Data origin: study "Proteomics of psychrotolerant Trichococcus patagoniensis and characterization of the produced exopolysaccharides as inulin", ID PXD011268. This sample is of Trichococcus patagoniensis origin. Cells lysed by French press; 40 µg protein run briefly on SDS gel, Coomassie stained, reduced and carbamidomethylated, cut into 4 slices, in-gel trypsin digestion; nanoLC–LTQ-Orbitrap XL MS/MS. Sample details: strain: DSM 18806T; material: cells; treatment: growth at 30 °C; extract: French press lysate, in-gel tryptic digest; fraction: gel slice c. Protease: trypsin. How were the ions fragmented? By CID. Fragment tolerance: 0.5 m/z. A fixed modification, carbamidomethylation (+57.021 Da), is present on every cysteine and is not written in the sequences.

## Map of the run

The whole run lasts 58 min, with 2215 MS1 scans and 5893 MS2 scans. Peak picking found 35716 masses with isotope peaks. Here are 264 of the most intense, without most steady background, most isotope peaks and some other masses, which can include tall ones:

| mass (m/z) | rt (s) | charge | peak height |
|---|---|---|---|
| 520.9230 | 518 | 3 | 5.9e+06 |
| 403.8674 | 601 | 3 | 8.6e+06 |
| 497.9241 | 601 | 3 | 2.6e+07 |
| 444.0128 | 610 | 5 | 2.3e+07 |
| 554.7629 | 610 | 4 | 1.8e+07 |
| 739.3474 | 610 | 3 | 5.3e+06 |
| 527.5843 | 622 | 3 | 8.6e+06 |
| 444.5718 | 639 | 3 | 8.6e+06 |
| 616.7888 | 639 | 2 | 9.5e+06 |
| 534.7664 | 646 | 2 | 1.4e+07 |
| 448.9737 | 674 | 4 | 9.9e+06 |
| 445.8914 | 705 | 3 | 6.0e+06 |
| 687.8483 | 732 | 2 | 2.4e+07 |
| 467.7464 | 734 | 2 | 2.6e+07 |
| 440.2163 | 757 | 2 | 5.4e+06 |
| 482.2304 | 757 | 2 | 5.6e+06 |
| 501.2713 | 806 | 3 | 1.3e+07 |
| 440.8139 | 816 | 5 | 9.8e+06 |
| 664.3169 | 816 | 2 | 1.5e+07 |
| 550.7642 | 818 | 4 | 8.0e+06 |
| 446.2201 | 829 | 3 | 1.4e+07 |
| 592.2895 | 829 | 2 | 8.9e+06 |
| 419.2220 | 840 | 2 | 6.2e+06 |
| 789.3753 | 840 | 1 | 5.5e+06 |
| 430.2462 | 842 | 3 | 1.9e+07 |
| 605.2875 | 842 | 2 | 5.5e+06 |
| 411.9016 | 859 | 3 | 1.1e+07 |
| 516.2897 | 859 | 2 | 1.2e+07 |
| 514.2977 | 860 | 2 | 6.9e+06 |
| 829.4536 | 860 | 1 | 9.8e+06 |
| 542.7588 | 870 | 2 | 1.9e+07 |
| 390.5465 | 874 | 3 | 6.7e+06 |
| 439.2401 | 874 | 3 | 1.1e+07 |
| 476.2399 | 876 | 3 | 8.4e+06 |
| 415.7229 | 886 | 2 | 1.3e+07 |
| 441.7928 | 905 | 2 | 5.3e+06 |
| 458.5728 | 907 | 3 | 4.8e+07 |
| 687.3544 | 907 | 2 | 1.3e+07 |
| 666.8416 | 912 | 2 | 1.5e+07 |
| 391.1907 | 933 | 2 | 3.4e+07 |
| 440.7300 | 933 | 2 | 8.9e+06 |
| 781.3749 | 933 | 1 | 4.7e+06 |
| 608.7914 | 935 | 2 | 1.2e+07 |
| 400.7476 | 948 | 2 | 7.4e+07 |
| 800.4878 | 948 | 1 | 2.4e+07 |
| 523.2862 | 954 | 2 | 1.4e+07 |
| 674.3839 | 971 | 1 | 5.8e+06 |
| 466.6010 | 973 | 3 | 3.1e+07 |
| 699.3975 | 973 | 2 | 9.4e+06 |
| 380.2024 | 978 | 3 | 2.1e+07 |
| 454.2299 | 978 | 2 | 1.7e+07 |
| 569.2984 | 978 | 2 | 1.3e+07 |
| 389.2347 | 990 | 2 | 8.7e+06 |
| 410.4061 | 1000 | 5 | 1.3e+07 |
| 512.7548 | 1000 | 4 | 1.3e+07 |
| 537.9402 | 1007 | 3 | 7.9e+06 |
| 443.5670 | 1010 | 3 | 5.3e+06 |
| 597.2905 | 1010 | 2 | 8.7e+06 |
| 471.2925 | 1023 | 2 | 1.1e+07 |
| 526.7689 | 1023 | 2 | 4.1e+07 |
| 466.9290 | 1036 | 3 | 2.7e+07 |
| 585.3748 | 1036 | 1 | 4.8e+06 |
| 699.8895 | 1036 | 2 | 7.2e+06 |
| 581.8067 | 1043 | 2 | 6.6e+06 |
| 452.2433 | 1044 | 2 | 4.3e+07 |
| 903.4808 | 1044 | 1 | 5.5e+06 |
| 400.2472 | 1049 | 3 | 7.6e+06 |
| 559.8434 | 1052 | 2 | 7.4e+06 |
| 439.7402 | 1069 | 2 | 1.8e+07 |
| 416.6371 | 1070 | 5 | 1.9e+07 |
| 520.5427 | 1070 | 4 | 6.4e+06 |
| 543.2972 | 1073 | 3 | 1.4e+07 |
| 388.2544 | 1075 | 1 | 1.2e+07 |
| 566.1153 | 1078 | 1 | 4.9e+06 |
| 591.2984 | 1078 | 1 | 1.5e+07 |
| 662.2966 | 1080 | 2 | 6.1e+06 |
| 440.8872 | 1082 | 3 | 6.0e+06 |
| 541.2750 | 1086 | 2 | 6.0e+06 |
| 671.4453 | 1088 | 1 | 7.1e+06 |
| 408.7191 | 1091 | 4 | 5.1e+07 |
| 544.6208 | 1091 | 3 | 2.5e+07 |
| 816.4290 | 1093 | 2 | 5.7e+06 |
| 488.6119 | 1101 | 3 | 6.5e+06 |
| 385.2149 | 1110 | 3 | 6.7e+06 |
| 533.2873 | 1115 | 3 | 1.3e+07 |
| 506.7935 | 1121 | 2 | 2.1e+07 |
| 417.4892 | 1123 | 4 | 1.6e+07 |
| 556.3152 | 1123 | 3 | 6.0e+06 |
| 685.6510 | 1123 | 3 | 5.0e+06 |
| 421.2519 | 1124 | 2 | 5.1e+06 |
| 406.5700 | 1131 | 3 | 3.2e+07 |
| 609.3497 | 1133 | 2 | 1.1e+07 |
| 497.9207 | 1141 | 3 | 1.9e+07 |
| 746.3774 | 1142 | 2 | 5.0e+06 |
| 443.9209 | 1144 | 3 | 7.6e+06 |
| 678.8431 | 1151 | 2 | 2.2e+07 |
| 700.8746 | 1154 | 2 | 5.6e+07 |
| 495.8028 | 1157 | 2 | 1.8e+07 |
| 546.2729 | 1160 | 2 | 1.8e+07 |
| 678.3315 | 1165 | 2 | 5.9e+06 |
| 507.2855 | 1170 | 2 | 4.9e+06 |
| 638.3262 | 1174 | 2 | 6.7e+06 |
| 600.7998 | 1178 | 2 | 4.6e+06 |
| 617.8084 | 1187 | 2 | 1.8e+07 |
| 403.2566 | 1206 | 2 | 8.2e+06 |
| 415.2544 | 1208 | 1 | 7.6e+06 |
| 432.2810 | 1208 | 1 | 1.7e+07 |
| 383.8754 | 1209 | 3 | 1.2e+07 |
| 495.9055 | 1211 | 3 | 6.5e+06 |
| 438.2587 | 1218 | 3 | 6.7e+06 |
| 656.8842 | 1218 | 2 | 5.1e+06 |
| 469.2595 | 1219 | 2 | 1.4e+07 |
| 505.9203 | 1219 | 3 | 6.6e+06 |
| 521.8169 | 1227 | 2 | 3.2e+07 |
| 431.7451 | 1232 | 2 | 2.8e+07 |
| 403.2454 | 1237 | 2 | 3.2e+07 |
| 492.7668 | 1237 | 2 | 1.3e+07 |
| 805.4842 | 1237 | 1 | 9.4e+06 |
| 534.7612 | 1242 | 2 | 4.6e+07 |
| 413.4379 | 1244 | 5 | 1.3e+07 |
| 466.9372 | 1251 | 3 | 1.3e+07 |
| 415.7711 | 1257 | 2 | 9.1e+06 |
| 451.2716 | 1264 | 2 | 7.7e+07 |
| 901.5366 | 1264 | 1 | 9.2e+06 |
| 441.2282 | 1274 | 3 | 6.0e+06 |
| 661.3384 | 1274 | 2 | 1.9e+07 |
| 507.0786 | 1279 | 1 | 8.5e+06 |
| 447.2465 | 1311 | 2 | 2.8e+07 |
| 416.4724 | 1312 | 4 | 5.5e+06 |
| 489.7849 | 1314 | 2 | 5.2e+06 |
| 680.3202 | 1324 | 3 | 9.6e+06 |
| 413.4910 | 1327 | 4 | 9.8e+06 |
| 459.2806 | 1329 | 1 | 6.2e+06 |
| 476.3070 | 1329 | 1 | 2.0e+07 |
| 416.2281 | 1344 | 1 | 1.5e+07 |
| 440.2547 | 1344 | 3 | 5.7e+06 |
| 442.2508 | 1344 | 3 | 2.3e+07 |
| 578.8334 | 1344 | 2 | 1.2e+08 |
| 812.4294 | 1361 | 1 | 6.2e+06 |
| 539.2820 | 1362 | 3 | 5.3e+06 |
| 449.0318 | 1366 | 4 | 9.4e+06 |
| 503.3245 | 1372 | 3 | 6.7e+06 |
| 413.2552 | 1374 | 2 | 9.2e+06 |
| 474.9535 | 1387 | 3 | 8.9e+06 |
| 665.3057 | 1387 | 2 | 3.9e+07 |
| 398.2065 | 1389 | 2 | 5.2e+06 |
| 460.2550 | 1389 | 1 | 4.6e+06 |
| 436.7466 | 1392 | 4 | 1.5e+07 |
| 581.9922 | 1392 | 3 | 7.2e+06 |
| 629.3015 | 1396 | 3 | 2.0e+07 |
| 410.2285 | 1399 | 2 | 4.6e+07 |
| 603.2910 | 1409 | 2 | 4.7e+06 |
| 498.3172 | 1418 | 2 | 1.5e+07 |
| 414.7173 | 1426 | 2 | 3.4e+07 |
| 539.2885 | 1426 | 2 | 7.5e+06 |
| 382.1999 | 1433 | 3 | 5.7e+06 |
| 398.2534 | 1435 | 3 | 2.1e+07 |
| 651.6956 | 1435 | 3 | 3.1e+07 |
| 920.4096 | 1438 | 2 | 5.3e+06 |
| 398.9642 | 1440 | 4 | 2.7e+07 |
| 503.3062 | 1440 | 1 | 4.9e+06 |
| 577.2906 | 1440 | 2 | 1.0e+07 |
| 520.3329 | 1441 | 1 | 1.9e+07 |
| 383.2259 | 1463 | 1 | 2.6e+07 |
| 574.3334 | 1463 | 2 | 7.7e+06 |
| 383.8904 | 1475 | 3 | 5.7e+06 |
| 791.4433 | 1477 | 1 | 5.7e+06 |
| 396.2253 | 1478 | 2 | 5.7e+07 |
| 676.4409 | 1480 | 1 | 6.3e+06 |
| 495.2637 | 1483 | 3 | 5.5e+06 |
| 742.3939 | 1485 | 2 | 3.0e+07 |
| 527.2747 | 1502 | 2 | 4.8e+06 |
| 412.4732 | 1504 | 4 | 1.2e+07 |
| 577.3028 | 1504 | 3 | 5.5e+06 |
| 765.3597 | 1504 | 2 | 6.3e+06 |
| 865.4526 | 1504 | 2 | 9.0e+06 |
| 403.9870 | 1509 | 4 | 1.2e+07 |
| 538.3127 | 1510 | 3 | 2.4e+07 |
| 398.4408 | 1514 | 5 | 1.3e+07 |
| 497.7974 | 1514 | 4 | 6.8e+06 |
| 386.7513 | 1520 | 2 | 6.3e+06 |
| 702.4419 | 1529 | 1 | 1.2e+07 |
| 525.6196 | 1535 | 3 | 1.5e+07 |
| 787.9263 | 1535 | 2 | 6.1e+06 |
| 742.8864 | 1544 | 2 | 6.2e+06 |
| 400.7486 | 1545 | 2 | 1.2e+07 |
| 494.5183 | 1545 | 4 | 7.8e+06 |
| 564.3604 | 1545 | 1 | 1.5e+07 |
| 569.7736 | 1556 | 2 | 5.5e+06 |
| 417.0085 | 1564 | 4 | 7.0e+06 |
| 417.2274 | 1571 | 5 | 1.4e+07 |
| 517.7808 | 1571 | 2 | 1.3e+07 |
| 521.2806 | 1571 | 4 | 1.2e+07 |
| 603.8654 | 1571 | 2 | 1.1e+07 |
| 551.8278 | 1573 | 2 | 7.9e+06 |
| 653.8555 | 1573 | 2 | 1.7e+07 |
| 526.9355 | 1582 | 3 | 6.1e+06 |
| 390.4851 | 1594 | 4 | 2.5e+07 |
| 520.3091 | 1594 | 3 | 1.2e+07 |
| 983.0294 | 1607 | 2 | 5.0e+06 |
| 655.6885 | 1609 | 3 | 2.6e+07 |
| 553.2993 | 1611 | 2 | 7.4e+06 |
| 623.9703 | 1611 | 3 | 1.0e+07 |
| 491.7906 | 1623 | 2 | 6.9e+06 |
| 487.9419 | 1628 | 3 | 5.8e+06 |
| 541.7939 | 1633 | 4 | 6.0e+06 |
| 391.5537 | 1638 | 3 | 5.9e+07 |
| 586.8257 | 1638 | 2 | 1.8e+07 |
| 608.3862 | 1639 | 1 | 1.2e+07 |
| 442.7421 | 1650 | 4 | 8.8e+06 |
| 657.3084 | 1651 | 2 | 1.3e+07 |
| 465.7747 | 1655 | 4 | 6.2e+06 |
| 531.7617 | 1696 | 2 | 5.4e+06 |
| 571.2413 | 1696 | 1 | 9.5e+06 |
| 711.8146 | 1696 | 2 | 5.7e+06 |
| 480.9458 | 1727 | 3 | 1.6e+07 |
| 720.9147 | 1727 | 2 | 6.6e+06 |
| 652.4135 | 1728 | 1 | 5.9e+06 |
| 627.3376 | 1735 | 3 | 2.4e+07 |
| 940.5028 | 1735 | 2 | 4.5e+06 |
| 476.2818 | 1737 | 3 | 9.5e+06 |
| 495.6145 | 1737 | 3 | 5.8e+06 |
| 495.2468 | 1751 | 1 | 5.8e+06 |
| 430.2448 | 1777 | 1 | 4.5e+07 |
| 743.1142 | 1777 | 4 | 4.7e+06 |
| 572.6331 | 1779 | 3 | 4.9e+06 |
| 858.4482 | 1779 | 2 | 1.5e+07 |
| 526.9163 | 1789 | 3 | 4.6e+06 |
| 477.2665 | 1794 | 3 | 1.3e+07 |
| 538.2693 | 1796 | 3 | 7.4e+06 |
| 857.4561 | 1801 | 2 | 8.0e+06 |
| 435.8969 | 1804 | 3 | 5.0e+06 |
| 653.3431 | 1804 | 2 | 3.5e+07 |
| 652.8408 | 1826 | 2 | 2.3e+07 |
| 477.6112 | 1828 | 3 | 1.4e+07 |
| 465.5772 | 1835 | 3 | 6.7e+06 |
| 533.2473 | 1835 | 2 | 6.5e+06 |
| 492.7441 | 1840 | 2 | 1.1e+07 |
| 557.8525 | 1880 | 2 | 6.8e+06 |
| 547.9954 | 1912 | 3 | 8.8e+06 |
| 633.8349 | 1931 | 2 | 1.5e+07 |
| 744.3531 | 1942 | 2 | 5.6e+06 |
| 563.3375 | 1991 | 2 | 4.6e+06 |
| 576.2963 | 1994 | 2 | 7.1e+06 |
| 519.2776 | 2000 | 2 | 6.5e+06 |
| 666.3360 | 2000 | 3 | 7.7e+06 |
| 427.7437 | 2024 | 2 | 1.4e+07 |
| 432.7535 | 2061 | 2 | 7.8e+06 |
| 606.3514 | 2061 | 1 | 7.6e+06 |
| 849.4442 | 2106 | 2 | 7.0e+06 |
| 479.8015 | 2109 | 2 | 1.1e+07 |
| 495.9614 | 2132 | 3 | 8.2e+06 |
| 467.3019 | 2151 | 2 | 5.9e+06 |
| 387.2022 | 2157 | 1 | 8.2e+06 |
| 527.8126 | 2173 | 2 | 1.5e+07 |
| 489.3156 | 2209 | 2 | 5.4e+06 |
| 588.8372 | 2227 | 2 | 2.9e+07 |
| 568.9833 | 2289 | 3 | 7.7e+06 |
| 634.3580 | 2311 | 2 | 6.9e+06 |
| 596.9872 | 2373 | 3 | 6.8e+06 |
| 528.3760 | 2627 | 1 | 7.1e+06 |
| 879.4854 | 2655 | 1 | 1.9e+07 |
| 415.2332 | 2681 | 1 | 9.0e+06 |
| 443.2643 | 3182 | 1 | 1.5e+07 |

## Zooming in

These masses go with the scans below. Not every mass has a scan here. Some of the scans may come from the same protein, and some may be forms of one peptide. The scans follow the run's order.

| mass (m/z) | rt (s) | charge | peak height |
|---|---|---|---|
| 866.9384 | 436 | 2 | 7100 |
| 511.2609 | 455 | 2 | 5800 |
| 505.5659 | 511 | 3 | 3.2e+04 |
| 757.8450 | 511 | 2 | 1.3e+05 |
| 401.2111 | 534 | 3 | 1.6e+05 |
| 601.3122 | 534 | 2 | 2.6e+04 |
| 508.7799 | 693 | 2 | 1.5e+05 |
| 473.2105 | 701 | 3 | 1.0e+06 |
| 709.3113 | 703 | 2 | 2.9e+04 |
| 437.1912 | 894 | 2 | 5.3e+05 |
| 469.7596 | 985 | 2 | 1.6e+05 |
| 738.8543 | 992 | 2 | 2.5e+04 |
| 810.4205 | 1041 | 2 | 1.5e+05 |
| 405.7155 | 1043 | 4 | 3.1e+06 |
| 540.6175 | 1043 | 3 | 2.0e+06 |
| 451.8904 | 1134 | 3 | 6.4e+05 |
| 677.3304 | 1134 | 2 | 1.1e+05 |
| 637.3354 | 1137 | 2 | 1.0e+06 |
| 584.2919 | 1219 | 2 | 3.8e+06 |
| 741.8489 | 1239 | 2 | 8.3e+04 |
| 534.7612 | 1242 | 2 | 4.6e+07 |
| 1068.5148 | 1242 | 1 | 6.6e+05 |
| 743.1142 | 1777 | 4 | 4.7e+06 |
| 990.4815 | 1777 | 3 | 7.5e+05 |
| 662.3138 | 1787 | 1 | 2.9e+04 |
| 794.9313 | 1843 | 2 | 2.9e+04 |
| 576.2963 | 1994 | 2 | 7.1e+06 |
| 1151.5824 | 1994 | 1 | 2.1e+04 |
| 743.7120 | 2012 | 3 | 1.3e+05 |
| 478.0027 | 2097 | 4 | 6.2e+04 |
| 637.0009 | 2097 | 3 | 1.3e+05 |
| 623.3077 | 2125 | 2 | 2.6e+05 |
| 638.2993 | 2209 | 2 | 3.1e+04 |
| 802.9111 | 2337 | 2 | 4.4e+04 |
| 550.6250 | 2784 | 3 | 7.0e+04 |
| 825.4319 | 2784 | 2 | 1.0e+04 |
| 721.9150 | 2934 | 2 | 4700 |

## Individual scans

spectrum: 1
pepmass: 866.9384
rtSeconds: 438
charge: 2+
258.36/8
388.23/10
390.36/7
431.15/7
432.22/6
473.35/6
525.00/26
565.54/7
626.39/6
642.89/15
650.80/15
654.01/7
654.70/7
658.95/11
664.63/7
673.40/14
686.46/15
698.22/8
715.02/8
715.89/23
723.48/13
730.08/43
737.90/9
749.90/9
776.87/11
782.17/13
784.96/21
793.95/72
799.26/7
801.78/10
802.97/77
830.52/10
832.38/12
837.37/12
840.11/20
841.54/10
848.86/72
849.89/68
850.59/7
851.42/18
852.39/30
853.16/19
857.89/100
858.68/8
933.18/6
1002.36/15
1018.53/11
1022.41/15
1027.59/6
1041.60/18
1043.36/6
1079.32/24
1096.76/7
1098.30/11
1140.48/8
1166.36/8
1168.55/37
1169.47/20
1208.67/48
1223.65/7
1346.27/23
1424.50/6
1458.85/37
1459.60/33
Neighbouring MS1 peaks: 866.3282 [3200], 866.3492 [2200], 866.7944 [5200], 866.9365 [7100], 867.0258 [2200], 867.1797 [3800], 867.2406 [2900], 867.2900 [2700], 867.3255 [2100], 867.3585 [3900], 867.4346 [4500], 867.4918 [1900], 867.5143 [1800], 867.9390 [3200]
Annotated peaks: y3 = 388.23 | y6 = 782.17 | y9 = 1168.55 | y12 2+ = 749.90 | b7 = 850.59 | b9 = 1079.32 | b10 = 1208.67 | b11 2+ = 673.40 | b12 = 1458.85 | b12 2+ = 730.08 | b13 2+ = 793.95 | b7-H2O = 832.38 | prec-H2O 2+ = 857.89 | y9 13C = 1169.47
Leading candidate: YASKDRETQEHLQK
Confidence: very strong
Source protein: Membrane protein insertase YidC (yidC, A0A2T5IIH7)

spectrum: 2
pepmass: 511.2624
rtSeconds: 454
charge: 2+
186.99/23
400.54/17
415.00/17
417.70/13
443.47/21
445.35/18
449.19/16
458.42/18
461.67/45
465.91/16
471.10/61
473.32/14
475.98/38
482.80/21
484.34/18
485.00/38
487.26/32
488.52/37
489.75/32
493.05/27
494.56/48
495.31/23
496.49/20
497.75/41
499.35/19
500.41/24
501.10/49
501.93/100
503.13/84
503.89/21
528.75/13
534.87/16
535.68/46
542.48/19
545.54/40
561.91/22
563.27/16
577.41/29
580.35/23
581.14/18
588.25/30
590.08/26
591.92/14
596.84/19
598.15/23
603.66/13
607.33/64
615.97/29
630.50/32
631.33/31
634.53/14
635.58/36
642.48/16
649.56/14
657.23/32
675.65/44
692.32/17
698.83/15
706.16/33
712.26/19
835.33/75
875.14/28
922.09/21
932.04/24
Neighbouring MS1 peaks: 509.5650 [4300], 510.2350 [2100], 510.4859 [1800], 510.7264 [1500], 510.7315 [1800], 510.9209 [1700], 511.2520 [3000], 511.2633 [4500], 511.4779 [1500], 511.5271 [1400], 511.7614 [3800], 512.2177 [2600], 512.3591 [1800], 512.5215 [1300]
Annotated peaks: y5 = 493.05 | y6 = 607.33 | y7 = 706.16 | y8 = 835.33 | y9 2+ = 461.67 | b2 = 186.99 | b4 = 415.00 | b9 = 875.14 | b6-H2O = 598.15 | prec-H2O 2+ = 501.93
Leading candidate: VSEVNSTSAK
Confidence: very strong
Source protein: Cell shape-determining protein MreC (C8U37_101154, A0A2T5IR64)

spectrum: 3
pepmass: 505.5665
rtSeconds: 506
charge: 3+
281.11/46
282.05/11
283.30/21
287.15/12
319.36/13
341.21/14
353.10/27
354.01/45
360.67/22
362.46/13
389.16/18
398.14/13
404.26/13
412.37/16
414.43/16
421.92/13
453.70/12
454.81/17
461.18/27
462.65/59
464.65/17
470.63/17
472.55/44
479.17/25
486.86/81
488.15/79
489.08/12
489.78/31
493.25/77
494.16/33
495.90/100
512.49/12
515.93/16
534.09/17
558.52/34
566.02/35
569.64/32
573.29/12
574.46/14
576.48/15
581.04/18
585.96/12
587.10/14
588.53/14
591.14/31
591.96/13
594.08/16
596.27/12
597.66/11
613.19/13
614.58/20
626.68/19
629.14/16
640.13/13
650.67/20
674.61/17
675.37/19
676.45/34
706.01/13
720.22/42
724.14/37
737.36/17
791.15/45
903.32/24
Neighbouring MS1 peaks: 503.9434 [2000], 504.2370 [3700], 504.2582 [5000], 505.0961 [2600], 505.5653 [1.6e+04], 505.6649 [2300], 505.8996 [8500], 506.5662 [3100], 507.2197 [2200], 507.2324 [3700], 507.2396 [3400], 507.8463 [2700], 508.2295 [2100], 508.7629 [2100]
Annotated peaks: y6 = 591.14 | y7 = 720.22 | y7 2+ = 360.67 | y8 = 791.15 | y12 2+ = 650.67 | b6 = 724.14 | b7 2+ = 398.14 | b8 2+ = 462.65 | b7-H2O 2+ or y4-NH3 = 389.16 | y6 13C = 591.96
Leading candidate: LTM(ox)M(ox)SQAEANSATK
Confidence: strong
Source protein: Membrane protein insertase YidC (yidC, A0A2T5IIH7)

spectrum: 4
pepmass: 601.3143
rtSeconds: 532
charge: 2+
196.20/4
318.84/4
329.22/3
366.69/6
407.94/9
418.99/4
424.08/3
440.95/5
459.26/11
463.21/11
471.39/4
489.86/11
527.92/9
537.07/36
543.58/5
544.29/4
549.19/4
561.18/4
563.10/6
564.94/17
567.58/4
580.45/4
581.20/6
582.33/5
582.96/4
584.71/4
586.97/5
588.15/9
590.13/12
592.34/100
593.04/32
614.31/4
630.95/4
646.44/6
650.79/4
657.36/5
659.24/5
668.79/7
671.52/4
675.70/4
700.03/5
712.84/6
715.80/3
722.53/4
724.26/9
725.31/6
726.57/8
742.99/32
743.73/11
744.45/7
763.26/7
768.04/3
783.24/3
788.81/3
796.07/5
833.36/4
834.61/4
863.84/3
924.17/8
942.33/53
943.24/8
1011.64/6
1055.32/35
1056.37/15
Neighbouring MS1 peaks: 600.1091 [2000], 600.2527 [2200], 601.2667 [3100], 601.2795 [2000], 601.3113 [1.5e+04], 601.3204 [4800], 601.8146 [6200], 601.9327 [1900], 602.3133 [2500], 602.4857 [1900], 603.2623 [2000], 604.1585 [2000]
Annotated peaks: y4 = 459.26 | y5 = 588.15 | y6 = 659.24 | y9 2+ = 537.07 | b5 = 614.31 | b6 = 742.99 | b7 2+ = 407.94 | b8 = 942.33 | b9 = 1055.32 | b8-H2O = 924.17 | y9-H2O 2+ or b9 2+ = 527.92 | prec-H2O 2+ = 592.34 | prec-NH3 2+ = 593.04 | b8 13C = 943.24 | b9 13C = 1056.37
Leading candidate: ERQEAEAQIK
Confidence: very strong
Source protein: Membrane protein insertase YidC (yidC, A0A2T5IIH7)

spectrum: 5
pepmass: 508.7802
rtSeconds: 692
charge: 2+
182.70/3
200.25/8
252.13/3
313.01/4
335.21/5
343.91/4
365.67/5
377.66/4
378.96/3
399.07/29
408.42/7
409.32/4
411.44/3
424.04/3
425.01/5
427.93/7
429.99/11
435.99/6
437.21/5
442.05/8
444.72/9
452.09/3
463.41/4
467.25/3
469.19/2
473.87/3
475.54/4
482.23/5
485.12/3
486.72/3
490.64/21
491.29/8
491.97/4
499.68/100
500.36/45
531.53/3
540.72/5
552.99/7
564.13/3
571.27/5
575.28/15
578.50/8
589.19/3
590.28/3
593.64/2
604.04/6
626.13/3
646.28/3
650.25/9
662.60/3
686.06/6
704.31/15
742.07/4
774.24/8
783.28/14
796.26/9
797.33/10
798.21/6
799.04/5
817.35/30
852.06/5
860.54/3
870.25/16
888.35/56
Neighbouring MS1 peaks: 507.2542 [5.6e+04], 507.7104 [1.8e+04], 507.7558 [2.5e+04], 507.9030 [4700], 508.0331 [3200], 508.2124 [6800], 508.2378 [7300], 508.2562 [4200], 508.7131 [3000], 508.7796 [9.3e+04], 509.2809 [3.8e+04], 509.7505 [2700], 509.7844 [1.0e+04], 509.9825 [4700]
Annotated peaks: y5 = 575.28 | y6 = 704.31 | y7 = 817.35 | y8 = 888.35 | y8 2+ = 444.72 | b3 = 313.01 | b4 = 442.05 | b5 = 589.19 | b6 = 646.28 | b7 = 783.28 | b8 = 870.25 | b5-H2O = 571.27 | prec-H2O 2+ = 499.68
Leading candidate: KAIEFGHSK
Confidence: very strong
Source protein: Fructose-bisphosphate aldolase (C8U37_11733, A0A2T5IF45)

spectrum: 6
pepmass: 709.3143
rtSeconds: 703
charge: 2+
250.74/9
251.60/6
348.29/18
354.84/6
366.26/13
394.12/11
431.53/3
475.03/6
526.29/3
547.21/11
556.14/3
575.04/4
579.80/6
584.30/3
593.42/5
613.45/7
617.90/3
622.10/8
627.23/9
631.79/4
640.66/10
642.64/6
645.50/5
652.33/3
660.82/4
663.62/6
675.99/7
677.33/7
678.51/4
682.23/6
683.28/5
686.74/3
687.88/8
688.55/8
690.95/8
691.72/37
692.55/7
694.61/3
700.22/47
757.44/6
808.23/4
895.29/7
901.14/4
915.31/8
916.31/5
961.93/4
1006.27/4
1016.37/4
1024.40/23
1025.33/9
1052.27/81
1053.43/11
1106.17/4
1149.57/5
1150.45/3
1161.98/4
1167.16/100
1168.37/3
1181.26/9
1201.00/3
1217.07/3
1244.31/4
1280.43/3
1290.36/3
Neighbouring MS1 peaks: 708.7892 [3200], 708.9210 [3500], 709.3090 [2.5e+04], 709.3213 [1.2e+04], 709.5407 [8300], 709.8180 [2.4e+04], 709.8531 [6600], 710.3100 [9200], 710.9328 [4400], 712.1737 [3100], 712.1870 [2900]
Annotated peaks: y3 = 394.12 | y8 = 915.31 | y9 = 1052.27 | y10 = 1167.16 | y10 2+ = 584.30 | y11 = 1280.43 | y11 2+ = 640.66 | b3 = 366.26 | b8 = 895.29 | b9 = 1024.40 | y5-H2O = 652.33 | b3-H2O = 348.29 | b9-H2O = 1006.27 | b10-H2O 2+ = 547.21 | b11-H2O 2+ = 627.23 | a4 = 475.03 | prec-H2O 2+ = 700.22 | y8 13C = 916.31 | b9 13C = 1025.33 | y9 13C = 1053.43
Leading candidate: HLDHGTSFESCK
Confidence: very strong
Source protein: Fructose-bisphosphate aldolase (C8U37_11733, A0A2T5IF45)

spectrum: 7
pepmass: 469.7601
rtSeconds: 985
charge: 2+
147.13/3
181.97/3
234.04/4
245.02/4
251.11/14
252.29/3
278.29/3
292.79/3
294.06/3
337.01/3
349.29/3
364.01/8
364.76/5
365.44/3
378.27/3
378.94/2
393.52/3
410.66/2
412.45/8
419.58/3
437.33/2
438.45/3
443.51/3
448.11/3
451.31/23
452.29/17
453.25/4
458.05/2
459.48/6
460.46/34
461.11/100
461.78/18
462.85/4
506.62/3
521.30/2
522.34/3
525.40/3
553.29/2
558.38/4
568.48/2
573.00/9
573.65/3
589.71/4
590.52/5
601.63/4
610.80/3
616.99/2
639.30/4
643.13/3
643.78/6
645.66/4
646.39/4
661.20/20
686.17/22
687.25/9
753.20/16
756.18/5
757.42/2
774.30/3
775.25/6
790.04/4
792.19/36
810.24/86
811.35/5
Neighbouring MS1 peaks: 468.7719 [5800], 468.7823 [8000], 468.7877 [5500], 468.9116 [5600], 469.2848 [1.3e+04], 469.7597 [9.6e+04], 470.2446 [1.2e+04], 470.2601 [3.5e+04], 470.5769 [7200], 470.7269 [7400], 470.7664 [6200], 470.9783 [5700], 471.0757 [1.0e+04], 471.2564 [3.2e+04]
Annotated peaks: y4 = 448.11 | y7 = 753.20 | y8 = 810.24 | b7 = 661.20 | b8 = 792.19 | b7-H2O = 643.13 | b8-H2O = 774.30 | b8-NH3 = 775.25 | prec-H2O 2+ = 460.46 | y8 13C = 811.35
Leading candidate: KGGTFVAMK
Confidence: strong
Source protein: Ribosomal RNA small subunit methyltransferase G (rsmG, A0A2T5IID8)

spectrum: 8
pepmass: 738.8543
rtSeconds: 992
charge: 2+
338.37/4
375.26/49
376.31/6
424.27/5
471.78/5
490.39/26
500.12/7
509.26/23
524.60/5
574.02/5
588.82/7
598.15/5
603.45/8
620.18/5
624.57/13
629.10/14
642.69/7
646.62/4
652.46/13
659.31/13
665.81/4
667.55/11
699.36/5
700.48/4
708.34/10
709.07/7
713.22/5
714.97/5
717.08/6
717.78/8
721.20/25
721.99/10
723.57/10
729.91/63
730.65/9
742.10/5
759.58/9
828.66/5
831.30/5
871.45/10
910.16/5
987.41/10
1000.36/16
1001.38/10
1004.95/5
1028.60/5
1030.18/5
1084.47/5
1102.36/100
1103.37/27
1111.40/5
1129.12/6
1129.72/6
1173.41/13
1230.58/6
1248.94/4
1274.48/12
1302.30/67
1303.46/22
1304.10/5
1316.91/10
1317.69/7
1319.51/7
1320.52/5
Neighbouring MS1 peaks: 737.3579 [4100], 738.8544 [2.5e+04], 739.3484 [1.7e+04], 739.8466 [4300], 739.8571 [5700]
Annotated peaks: y3 = 375.26 | y4 = 490.39 | y6 = 759.58 | y8 2+ = 509.26 | y10 2+ = 624.57 | b8 = 831.30 | b9 = 987.41 | b10 = 1102.36 | b11 = 1173.41 | b12 = 1302.30 | y5-NH3 = 629.10 | y7-NH3 = 871.45 | y8-NH3 = 1000.36 | y10-NH3 = 1230.58 | b10-H2O = 1084.47 | a12 = 1274.48 | prec-H2O 2+ = 729.91 | prec-NH3 2+ = 730.65 | y3 13C = 376.31 | y8-NH3 13C = 1001.38 | b10 13C = 1103.37 | b12 13C = 1303.46
Leading candidate: AASTEEELRDAER
Confidence: very strong
Source protein: Ribosomal RNA small subunit methyltransferase G (rsmG, A0A2T5IID8)

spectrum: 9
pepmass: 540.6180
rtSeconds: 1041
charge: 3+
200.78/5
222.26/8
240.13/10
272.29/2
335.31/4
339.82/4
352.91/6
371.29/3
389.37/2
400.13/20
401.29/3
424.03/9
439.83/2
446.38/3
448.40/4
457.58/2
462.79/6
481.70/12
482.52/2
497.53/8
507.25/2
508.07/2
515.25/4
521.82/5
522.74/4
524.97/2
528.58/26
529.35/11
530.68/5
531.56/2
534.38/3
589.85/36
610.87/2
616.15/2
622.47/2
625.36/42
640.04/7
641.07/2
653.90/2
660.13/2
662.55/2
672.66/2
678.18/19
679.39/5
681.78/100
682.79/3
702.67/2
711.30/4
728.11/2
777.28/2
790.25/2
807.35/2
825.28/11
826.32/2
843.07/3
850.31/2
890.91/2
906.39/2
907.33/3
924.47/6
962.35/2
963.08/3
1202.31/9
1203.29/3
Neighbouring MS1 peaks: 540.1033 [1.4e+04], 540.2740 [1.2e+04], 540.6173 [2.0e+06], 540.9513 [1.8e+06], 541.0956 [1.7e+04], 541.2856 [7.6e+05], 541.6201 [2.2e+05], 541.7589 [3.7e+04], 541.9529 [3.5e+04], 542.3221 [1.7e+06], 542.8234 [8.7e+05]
Annotated peaks: y3 = 400.13 | y3 2+ = 200.78 | y5 = 678.18 | y5 2+ = 339.82 | y7 2+ = 446.38 | y8 2+ = 481.70 | y10 2+ = 589.85 | y11 2+ = 625.36 | y12 2+ = 681.78 | y13 3+ = 497.53 | b3 = 371.29 | b2-H2O = 240.13 | b4-H2O = 424.03 | b7-H2O = 711.30 | b8-H2O = 825.28 | b9-H2O = 924.47 | b9-H2O 2+ = 462.79 | y3 13C = 401.29
Leading candidate: EKLATDANVYDPRK
Confidence: very strong
Source protein: Fructose-bisphosphate aldolase (C8U37_11733, A0A2T5IF45)

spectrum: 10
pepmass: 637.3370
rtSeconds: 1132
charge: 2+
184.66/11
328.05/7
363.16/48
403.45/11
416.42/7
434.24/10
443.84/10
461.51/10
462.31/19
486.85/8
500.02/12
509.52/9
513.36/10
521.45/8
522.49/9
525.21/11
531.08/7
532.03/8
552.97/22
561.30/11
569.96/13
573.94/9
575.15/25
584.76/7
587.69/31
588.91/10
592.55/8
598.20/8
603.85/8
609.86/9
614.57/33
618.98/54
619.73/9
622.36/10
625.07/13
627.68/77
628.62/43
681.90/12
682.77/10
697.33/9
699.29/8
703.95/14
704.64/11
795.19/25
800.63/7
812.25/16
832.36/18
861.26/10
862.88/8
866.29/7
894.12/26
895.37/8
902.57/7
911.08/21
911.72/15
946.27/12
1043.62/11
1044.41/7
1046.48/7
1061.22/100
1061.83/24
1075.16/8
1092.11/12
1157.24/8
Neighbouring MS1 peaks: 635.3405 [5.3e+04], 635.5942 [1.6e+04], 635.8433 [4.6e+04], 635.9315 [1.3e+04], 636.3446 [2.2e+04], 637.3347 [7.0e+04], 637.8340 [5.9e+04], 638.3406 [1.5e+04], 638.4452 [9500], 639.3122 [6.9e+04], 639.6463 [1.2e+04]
Annotated peaks: y3 = 363.16 | y4 = 462.31 | y5 = 575.15 | y7 = 832.36 | y7 2+ = 416.42 | y8 = 946.27 | y9 = 1061.22 | y9 2+ = 531.08 | y10 2+ = 587.69 | b3 = 328.05 | b5 = 569.96 | b6 = 699.29 | b7 = 812.25 | b7-NH3 = 795.19
Leading candidate: VLDNQEIVSEK
Confidence: very strong
Source protein: Glycosyltransferase involved in cell wall biosynthesis (C8U37_102145, A0A2T5IQE4)

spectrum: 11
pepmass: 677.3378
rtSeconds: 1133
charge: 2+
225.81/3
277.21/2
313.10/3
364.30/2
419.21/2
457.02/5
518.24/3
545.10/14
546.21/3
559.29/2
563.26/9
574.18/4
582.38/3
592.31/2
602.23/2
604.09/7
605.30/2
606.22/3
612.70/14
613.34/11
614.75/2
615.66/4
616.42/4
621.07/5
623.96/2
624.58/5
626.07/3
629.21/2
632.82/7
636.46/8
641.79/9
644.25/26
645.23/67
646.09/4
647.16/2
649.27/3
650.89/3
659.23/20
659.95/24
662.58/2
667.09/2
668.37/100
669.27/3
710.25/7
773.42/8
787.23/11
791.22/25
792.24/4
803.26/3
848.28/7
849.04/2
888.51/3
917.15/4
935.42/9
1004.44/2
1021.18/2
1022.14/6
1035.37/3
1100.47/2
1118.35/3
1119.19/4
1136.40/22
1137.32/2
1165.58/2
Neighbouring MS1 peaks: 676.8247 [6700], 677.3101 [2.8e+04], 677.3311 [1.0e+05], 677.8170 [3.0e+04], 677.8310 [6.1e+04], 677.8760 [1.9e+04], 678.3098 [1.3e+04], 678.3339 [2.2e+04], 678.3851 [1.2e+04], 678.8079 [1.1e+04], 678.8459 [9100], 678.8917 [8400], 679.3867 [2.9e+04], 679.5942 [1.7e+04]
Annotated peaks: y4 = 419.21 | y6 = 563.26 | y7 = 710.25 | y11 2+ = 612.70 | b4 = 545.10 | b5 = 644.25 | b6 = 791.22 | b7 = 848.28 | b8 = 935.42 | b10 = 1136.40 | b5-H2O = 626.07 | b6-H2O = 773.42 | b9-H2O = 1004.44 | b10-H2O = 1118.35 | prec-H2O 2+ = 668.37 | b10 13C = 1137.32
Leading candidate: ERMQVFGSSNKA
Confidence: very strong
Source protein: Fructose-bisphosphate aldolase (C8U37_11733, A0A2T5IF45)

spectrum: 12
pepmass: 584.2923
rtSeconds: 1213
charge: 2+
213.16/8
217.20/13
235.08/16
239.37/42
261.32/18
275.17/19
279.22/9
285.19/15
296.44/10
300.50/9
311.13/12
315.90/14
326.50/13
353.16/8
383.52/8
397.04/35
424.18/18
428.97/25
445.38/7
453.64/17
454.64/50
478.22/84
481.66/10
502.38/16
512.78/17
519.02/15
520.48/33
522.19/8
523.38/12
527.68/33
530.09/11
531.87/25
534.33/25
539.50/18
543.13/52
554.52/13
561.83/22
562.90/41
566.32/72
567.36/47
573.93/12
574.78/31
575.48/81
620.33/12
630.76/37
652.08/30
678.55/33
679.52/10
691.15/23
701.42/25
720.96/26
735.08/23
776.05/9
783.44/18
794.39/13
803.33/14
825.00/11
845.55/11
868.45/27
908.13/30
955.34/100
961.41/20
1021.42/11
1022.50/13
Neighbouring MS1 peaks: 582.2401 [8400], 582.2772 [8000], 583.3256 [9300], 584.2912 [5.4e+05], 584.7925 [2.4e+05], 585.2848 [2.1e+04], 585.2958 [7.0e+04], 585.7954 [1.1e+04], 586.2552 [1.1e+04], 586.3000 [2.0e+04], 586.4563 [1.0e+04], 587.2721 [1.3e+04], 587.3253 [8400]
Annotated peaks: y2 = 261.32 | y5 = 620.33 | y7 = 868.45 | y8 = 955.34 | y8 2+ = 478.22 | y9 2+ = 527.68 | b2 = 213.16 | b7 = 794.39 | b9 = 1021.42 | prec-H2O 2+ = 575.48
Leading candidate: LVSM(ox)TDMLNK
Confidence: very strong
Source protein: Fructose-bisphosphate aldolase (C8U37_11733, A0A2T5IF45)

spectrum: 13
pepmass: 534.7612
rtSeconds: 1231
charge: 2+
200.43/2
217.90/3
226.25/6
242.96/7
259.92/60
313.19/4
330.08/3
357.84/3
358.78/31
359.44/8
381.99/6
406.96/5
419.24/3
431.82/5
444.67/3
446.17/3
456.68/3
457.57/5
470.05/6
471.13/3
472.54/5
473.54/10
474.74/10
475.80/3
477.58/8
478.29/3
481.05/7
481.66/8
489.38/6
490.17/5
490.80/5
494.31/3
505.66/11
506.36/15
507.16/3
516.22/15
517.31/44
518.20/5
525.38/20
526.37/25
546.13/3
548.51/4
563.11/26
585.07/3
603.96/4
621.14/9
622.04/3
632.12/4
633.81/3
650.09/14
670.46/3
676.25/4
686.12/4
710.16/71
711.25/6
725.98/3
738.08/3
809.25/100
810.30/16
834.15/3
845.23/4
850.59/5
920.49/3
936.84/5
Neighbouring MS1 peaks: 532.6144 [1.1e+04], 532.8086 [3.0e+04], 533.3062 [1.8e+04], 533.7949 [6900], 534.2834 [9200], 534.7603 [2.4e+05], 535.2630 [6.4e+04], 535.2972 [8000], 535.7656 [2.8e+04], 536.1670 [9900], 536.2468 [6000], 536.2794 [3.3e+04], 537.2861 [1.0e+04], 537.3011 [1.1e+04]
Against scan 11, the neutral mass is about 285.15 Da lighter. Recurring here: that scan's y7. Moved by the same mass: scan 11's b4 to 259.92 (b2 here), b8 to 650.09 (b6 here).
Annotated peaks: y7 = 710.16 | y8 = 809.25 | b2 = 259.92 | b6 = 650.09 | b2-NH3 = 242.96 | b6-H2O = 632.12 | b8-NH3 = 834.15 | y6 or b5 = 563.11 | prec-H2O 2+ = 525.38 | prec-NH3 2+ = 526.37 | y7 13C = 711.25 | y8 13C = 810.30
Leading candidate: MQVFGSSNKA
Confidence: very strong
Source protein: Fructose-bisphosphate aldolase (C8U37_11733, A0A2T5IF45)

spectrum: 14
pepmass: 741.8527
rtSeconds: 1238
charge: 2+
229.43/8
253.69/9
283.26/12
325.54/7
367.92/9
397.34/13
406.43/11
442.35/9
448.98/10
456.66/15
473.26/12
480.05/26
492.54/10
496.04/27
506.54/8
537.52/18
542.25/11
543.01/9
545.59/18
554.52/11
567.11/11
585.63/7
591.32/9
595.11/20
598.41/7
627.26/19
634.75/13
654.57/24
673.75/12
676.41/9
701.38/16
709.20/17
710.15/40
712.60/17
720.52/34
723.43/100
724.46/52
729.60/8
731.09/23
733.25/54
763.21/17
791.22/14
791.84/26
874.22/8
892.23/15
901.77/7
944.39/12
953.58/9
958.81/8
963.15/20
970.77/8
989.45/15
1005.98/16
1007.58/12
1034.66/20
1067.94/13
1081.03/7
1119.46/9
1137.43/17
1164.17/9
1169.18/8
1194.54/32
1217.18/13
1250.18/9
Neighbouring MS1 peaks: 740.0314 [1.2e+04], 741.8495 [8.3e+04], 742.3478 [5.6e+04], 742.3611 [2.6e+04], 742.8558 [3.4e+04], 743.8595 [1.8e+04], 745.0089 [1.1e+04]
Relative to scan 3, this peptide measures about 31.99 Da lighter. Shared peaks include that scan's y6, y7 and y8. Shifted by that mass, divided by the ion's charge: scan 3's y12 2+ to 634.75.
Annotated peaks: y6 = 591.32 | y7 = 720.52 | y8 = 791.22 | y11 = 1137.43 | y12 2+ = 634.75 | b7 = 763.21 | b8 = 892.23 | b9 = 963.15 | y10-NH3 = 989.45 | y11-H2O = 1119.46 | b8-H2O = 874.22
Leading candidate: LTMMSQAEANSATK
Confidence: very strong
Source protein: Membrane protein insertase YidC (yidC, A0A2T5IIH7)

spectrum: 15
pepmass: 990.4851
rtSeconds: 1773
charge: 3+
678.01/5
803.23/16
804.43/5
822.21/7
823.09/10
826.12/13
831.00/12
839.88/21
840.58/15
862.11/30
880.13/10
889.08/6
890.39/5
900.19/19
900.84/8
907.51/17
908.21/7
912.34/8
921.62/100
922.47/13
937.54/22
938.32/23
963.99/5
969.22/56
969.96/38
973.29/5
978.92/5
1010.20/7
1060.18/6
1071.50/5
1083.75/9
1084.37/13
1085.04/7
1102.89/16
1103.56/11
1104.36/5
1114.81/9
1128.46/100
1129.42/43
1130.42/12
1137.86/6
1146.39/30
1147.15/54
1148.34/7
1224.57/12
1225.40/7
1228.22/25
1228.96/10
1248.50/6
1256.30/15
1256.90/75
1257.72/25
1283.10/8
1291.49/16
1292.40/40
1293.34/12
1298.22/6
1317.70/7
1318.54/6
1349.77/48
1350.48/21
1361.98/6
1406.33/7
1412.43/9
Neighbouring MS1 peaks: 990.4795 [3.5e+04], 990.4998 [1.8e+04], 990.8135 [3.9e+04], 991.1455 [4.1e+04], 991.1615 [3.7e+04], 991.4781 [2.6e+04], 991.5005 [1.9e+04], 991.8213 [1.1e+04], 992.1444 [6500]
Annotated peaks: y7 = 803.23 | y10 = 1128.46 | y11 = 1291.49 | y14 2+ = 822.21 | y15 2+ = 880.13 | y17 2+ = 1010.20 | y19 2+ = 1102.89 | y20 2+ = 1146.39 | y21 2+ = 1228.22 | y22 2+ = 1256.90 | y23 2+ = 1292.40 | y24 2+ = 1349.77 | y25 2+ = 1406.33 | b7 = 678.01 | b16 2+ = 839.88 | b17 2+ = 921.62 | b18 2+ = 969.96 | b20 2+ = 1084.37 | b26 2+ = 1412.43 | b16-H2O 2+ = 831.00 | b17-H2O 2+ = 912.34 | y24 3+ or y8-H2O = 900.19 | y7 13C = 804.43 | y10 13C = 1129.42
Leading candidate: SAIDAGYSSVM(ox)IDKSHYPIDENIAQTK
Confidence: very strong
Source protein: Fructose-bisphosphate aldolase (C8U37_11733, A0A2T5IF45)

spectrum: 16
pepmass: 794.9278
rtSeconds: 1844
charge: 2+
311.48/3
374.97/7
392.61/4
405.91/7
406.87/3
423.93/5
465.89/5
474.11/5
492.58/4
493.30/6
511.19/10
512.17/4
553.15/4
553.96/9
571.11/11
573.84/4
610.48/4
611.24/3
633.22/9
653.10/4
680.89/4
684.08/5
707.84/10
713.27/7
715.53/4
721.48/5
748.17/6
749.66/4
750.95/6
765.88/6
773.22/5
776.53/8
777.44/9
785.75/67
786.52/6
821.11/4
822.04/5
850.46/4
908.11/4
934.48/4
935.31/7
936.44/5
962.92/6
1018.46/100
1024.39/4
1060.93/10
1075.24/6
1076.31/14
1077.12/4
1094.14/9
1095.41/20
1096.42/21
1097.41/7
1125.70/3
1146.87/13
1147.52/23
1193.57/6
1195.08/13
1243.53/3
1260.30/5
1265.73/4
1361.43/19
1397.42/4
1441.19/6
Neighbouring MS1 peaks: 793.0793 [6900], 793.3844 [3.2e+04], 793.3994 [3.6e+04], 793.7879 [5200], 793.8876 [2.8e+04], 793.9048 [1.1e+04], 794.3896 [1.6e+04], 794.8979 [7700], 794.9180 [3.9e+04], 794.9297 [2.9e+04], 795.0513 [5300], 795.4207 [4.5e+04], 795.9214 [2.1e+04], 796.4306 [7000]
Annotated peaks: y7 = 850.46 | y9 = 1018.46 | y10 = 1147.52 | y12 = 1361.43 | b5 = 571.11 | b10 = 1024.39 | y11-NH3 = 1243.53 | b5-H2O = 553.15 | b5-NH3 = 553.96 | prec-H2O 2+ = 785.75
Leading candidate: QVTIEPAGEVYNIR
Confidence: strong
Source protein: Cell shape-determining protein MreC (C8U37_101154, A0A2T5IR64)

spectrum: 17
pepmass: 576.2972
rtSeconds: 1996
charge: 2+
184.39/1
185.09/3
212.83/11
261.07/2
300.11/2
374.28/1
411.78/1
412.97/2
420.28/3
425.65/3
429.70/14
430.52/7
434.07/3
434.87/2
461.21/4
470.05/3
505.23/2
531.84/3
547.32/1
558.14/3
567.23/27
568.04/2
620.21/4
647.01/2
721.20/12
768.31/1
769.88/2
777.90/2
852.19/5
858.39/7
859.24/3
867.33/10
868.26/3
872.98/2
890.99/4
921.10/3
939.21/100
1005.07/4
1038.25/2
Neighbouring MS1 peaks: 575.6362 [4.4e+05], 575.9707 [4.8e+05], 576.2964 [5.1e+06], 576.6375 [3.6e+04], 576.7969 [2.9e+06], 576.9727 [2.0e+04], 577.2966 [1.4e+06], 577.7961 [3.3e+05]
Relative to scan 12, the neutral mass is about 15.99 Da lighter. The peaks in common include that scan's b2, y2 and y5. Moved by the same mass, divided by the ion's charge: that scan's y7 to 852.19, y8 to 939.21, y8 2+ to 470.05.
Annotated peaks: y2 = 261.07 | y5 = 620.21 | y6 = 721.20 | y7 = 852.19 | y8 = 939.21 | y8 2+ = 470.05 | b2 = 212.83 | b6 = 647.01 | y8-H2O = 921.10 | b4-H2O = 412.97 | a2 = 185.09 | prec-H2O 2+ = 567.23
Leading candidate: LVSMTDMLNK
Confidence: very strong
Source protein: Fructose-bisphosphate aldolase (C8U37_11733, A0A2T5IF45)

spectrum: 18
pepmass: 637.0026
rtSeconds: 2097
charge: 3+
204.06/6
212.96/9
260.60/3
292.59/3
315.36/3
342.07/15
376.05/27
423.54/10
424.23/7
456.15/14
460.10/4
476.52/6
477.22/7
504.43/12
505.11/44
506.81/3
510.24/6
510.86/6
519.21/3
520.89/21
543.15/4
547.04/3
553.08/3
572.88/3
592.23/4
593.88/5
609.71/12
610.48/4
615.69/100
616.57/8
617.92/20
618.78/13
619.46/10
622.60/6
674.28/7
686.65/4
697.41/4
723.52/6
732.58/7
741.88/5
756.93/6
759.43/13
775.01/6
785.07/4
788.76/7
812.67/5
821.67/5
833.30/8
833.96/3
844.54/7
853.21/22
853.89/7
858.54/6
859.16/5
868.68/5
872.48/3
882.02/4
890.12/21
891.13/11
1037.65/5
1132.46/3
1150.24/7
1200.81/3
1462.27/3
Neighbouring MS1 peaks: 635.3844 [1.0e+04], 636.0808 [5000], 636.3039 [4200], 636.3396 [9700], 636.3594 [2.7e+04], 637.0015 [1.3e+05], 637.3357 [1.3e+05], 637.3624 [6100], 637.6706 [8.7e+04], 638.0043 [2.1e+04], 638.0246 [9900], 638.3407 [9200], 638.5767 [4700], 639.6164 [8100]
Annotated peaks: y2 = 204.06 | y7 = 759.43 | y8 = 872.48 | y11 2+ = 617.92 | y15 2+ = 833.30 | b4 = 456.15 | b5 = 543.15 | b6 = 674.28 | b8 = 890.12 | b9 2+ = 519.21 | b10 = 1150.24 | b14 2+ = 788.76 | b15 2+ = 853.21 | b16 2+ = 882.02 | b10-H2O = 1132.46 | y11-NH3 2+ or y11-H2O 2+ = 609.71 | b8 13C = 891.13
Leading candidate: SRLVSMTDM(ox)LNKALEGK
Confidence: very strong
Source protein: Fructose-bisphosphate aldolase (C8U37_11733, A0A2T5IF45)

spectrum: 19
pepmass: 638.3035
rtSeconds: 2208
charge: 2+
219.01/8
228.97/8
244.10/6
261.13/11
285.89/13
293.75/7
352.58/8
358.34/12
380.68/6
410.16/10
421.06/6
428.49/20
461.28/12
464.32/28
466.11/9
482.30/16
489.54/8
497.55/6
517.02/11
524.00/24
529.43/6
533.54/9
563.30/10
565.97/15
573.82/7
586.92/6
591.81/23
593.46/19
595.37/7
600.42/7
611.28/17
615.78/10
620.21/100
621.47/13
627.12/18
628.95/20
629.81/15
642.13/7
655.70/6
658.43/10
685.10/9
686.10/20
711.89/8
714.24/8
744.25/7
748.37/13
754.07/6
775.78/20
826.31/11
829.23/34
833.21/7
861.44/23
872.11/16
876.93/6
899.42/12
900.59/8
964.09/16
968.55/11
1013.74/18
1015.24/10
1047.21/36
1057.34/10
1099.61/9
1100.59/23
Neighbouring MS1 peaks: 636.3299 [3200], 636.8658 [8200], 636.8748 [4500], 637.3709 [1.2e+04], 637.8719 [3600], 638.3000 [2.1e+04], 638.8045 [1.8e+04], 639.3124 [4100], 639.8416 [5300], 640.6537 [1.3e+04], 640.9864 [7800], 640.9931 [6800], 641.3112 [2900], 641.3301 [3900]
Annotated peaks: y4 = 464.32 | y5 = 627.12 | y6 = 714.24 | y7 = 829.23 | y9 = 1047.21 | y10 2+ = 573.82 | b2 = 228.97
Leading candidate: EVSMDSYGLFK
Confidence: very strong
Source protein: Cell shape-determining protein MreC (C8U37_101154, A0A2T5IR64)

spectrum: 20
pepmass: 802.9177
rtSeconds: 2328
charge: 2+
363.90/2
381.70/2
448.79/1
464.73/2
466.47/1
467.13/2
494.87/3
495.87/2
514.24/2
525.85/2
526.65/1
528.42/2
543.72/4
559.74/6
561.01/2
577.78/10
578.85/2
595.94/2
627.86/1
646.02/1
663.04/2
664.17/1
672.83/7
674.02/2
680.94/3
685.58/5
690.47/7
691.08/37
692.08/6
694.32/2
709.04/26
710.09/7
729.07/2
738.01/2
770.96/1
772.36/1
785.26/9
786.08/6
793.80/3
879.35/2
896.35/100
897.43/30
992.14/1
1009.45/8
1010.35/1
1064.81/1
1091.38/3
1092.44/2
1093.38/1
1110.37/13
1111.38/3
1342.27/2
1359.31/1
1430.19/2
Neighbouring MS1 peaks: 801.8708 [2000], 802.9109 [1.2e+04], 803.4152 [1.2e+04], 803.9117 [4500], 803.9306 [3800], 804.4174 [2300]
Annotated peaks: y5 = 514.24 | y9 = 896.35 | y10 = 1009.45 | y11 = 1110.37 | y13 2+ = 685.58 | b4 = 494.87 | b6 = 709.04 | b10 = 1091.38 | y9-NH3 = 879.35 | b6-H2O = 691.08 | a4 = 467.13 | prec-H2O 2+ = 793.80 | b6-H2O 13C = 692.08 | b6 13C = 710.09 | y9 13C = 897.43 | y10 13C = 1010.35 | y11 13C = 1111.38
Leading candidate: FSFITIPNNGPGNAR
Confidence: very strong
Source protein: Glycosyltransferase involved in cell wall biosynthesis (C8U37_102145, A0A2T5IQE4)

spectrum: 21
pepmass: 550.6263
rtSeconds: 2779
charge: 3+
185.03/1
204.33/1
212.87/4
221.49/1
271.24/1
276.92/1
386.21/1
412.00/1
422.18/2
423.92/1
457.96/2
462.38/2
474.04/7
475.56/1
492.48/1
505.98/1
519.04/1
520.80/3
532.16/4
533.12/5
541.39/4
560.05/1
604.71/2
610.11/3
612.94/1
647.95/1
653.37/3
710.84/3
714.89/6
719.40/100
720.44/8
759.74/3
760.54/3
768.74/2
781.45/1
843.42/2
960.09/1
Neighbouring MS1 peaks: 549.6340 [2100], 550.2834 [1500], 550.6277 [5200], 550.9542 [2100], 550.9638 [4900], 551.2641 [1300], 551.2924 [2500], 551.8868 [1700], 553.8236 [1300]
Annotated peaks: y11 2+ = 610.11 | y13 2+ = 719.40 | y14 2+ = 768.74 | b5 = 532.16 | y14-H2O 2+ = 759.74 | b13-H2O 2+ = 714.89
Leading candidate: LVSMTDMLNKALEGK
Confidence: strong
Source protein: Fructose-bisphosphate aldolase (C8U37_11733, A0A2T5IF45)

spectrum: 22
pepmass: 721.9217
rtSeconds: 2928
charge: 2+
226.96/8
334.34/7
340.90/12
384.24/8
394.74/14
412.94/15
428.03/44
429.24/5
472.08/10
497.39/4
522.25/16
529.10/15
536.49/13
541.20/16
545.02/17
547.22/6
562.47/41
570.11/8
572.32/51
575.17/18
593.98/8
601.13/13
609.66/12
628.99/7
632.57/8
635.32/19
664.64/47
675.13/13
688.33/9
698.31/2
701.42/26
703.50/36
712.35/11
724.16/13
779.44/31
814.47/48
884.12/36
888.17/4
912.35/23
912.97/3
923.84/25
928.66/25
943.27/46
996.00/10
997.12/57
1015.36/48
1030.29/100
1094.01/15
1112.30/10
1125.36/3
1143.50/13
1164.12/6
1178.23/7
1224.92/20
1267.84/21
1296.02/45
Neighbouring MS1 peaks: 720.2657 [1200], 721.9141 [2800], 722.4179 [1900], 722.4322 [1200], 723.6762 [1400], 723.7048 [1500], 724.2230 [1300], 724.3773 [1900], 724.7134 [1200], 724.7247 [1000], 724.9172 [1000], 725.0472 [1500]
Annotated peaks: y4 = 428.03 | y5 = 541.20 | y6 = 701.42 | y7 = 814.47 | y8 = 943.27 | y9 = 1030.29 | y10 = 1143.50 | y10 2+ = 572.32 | b4 = 412.94 | b6 = 628.99 | b9 = 1015.36 | b10 = 1112.30 | y10-H2O = 1125.36 | b7-H2O = 724.16 | a5 or y8 2+ = 472.08
Leading candidate: LSVLSELCLPLAK
Confidence: very strong
Source protein: Ribosomal RNA small subunit methyltransferase G (rsmG, A0A2T5IID8)

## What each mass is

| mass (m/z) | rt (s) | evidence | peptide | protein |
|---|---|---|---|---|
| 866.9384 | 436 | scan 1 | YASKDRETQEHLQK | yidC |
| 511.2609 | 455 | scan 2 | VSEVNSTSAK | Cell shape-determining protein MreC (A0A2T5IR64) |
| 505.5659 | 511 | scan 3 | LTM(ox)M(ox)SQAEANSATK | yidC |
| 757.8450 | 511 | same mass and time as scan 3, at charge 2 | LTM(ox)M(ox)SQAEANSATK | yidC |
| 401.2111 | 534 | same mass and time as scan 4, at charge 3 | ERQEAEAQIK | yidC |
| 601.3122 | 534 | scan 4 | ERQEAEAQIK | yidC |
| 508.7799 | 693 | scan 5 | KAIEFGHSK | Fructose-bisphosphate aldolase (A0A2T5IF45) |
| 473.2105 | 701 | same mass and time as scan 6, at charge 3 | HLDHGTSFESCK | Fructose-bisphosphate aldolase (A0A2T5IF45) |
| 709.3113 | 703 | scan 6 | HLDHGTSFESCK | Fructose-bisphosphate aldolase (A0A2T5IF45) |
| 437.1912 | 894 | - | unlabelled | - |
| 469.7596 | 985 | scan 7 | KGGTFVAMK | rsmG |
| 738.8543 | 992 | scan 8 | AASTEEELRDAER | rsmG |
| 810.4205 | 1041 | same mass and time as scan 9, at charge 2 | EKLATDANVYDPRK | Fructose-bisphosphate aldolase (A0A2T5IF45) |
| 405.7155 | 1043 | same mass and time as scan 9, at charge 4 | EKLATDANVYDPRK | Fructose-bisphosphate aldolase (A0A2T5IF45) |
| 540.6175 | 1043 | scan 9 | EKLATDANVYDPRK | Fructose-bisphosphate aldolase (A0A2T5IF45) |
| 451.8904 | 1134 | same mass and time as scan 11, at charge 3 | ERMQVFGSSNKA | Fructose-bisphosphate aldolase (A0A2T5IF45) |
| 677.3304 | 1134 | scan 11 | ERMQVFGSSNKA | Fructose-bisphosphate aldolase (A0A2T5IF45) |
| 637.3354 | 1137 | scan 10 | VLDNQEIVSEK | Glycosyltransferase involved in cell wall biosynthesis (A0A2T5IQE4) |
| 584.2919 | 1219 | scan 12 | LVSM(ox)TDMLNK | Fructose-bisphosphate aldolase (A0A2T5IF45) |
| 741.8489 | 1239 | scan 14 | LTMMSQAEANSATK | yidC |
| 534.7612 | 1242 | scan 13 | MQVFGSSNKA | Fructose-bisphosphate aldolase (A0A2T5IF45) |
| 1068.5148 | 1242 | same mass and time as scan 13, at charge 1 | MQVFGSSNKA | Fructose-bisphosphate aldolase (A0A2T5IF45) |
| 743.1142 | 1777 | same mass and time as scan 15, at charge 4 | SAIDAGYSSVM(ox)IDKSHYPIDENIAQTK | Fructose-bisphosphate aldolase (A0A2T5IF45) |
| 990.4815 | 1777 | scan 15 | SAIDAGYSSVM(ox)IDKSHYPIDENIAQTK | Fructose-bisphosphate aldolase (A0A2T5IF45) |
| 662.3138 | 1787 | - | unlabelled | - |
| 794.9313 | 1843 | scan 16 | QVTIEPAGEVYNIR | Cell shape-determining protein MreC (A0A2T5IR64) |
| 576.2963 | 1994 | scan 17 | LVSMTDMLNK | Fructose-bisphosphate aldolase (A0A2T5IF45) |
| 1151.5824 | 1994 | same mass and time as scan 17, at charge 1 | LVSMTDMLNK | Fructose-bisphosphate aldolase (A0A2T5IF45) |
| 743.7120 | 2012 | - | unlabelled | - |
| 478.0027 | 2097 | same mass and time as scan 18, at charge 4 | SRLVSMTDM(ox)LNKALEGK | Fructose-bisphosphate aldolase (A0A2T5IF45) |
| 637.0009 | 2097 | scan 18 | SRLVSMTDM(ox)LNKALEGK | Fructose-bisphosphate aldolase (A0A2T5IF45) |
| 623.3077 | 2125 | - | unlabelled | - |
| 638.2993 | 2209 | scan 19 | EVSMDSYGLFK | Cell shape-determining protein MreC (A0A2T5IR64) |
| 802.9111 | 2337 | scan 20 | FSFITIPNNGPGNAR | Glycosyltransferase involved in cell wall biosynthesis (A0A2T5IQE4) |
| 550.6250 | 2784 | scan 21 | LVSMTDMLNKALEGK | Fructose-bisphosphate aldolase (A0A2T5IF45) |
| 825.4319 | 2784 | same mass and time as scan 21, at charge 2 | LVSMTDMLNKALEGK | Fructose-bisphosphate aldolase (A0A2T5IF45) |
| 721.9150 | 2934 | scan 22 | LSVLSELCLPLAK | rsmG |

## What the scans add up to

- Scans 1, 3, 4 and 14: 3 peptides of Membrane protein insertase YidC (yidC, A0A2T5IIH7). These scans cover residues 102-115, 188-201 and 249-258 of its 276 residues.
- Scans 2, 16 and 19: 3 peptides of Cell shape-determining protein MreC (C8U37_101154, A0A2T5IR64). These scans cover residues 162-171 and 247-271 of its 284 residues.
- Scans 5, 6, 9, 11, 12, 13, 15, 17, 18 and 21: 9 peptides of Fructose-bisphosphate aldolase (C8U37_11733, A0A2T5IF45). These scans cover residues 2-18, 84-122, 221-229, 246-259 and 274-285 of its 285 residues.
- Scans 7, 8 and 22: 3 peptides of Ribosomal RNA small subunit methyltransferase G (rsmG, A0A2T5IID8). These scans cover residues 153-187 of its 238 residues.
- Scans 10 and 20: 2 peptides of Glycosyltransferase involved in cell wall biosynthesis (C8U37_102145, A0A2T5IQE4). These scans cover residues 62-76 and 125-135 of its 347 residues.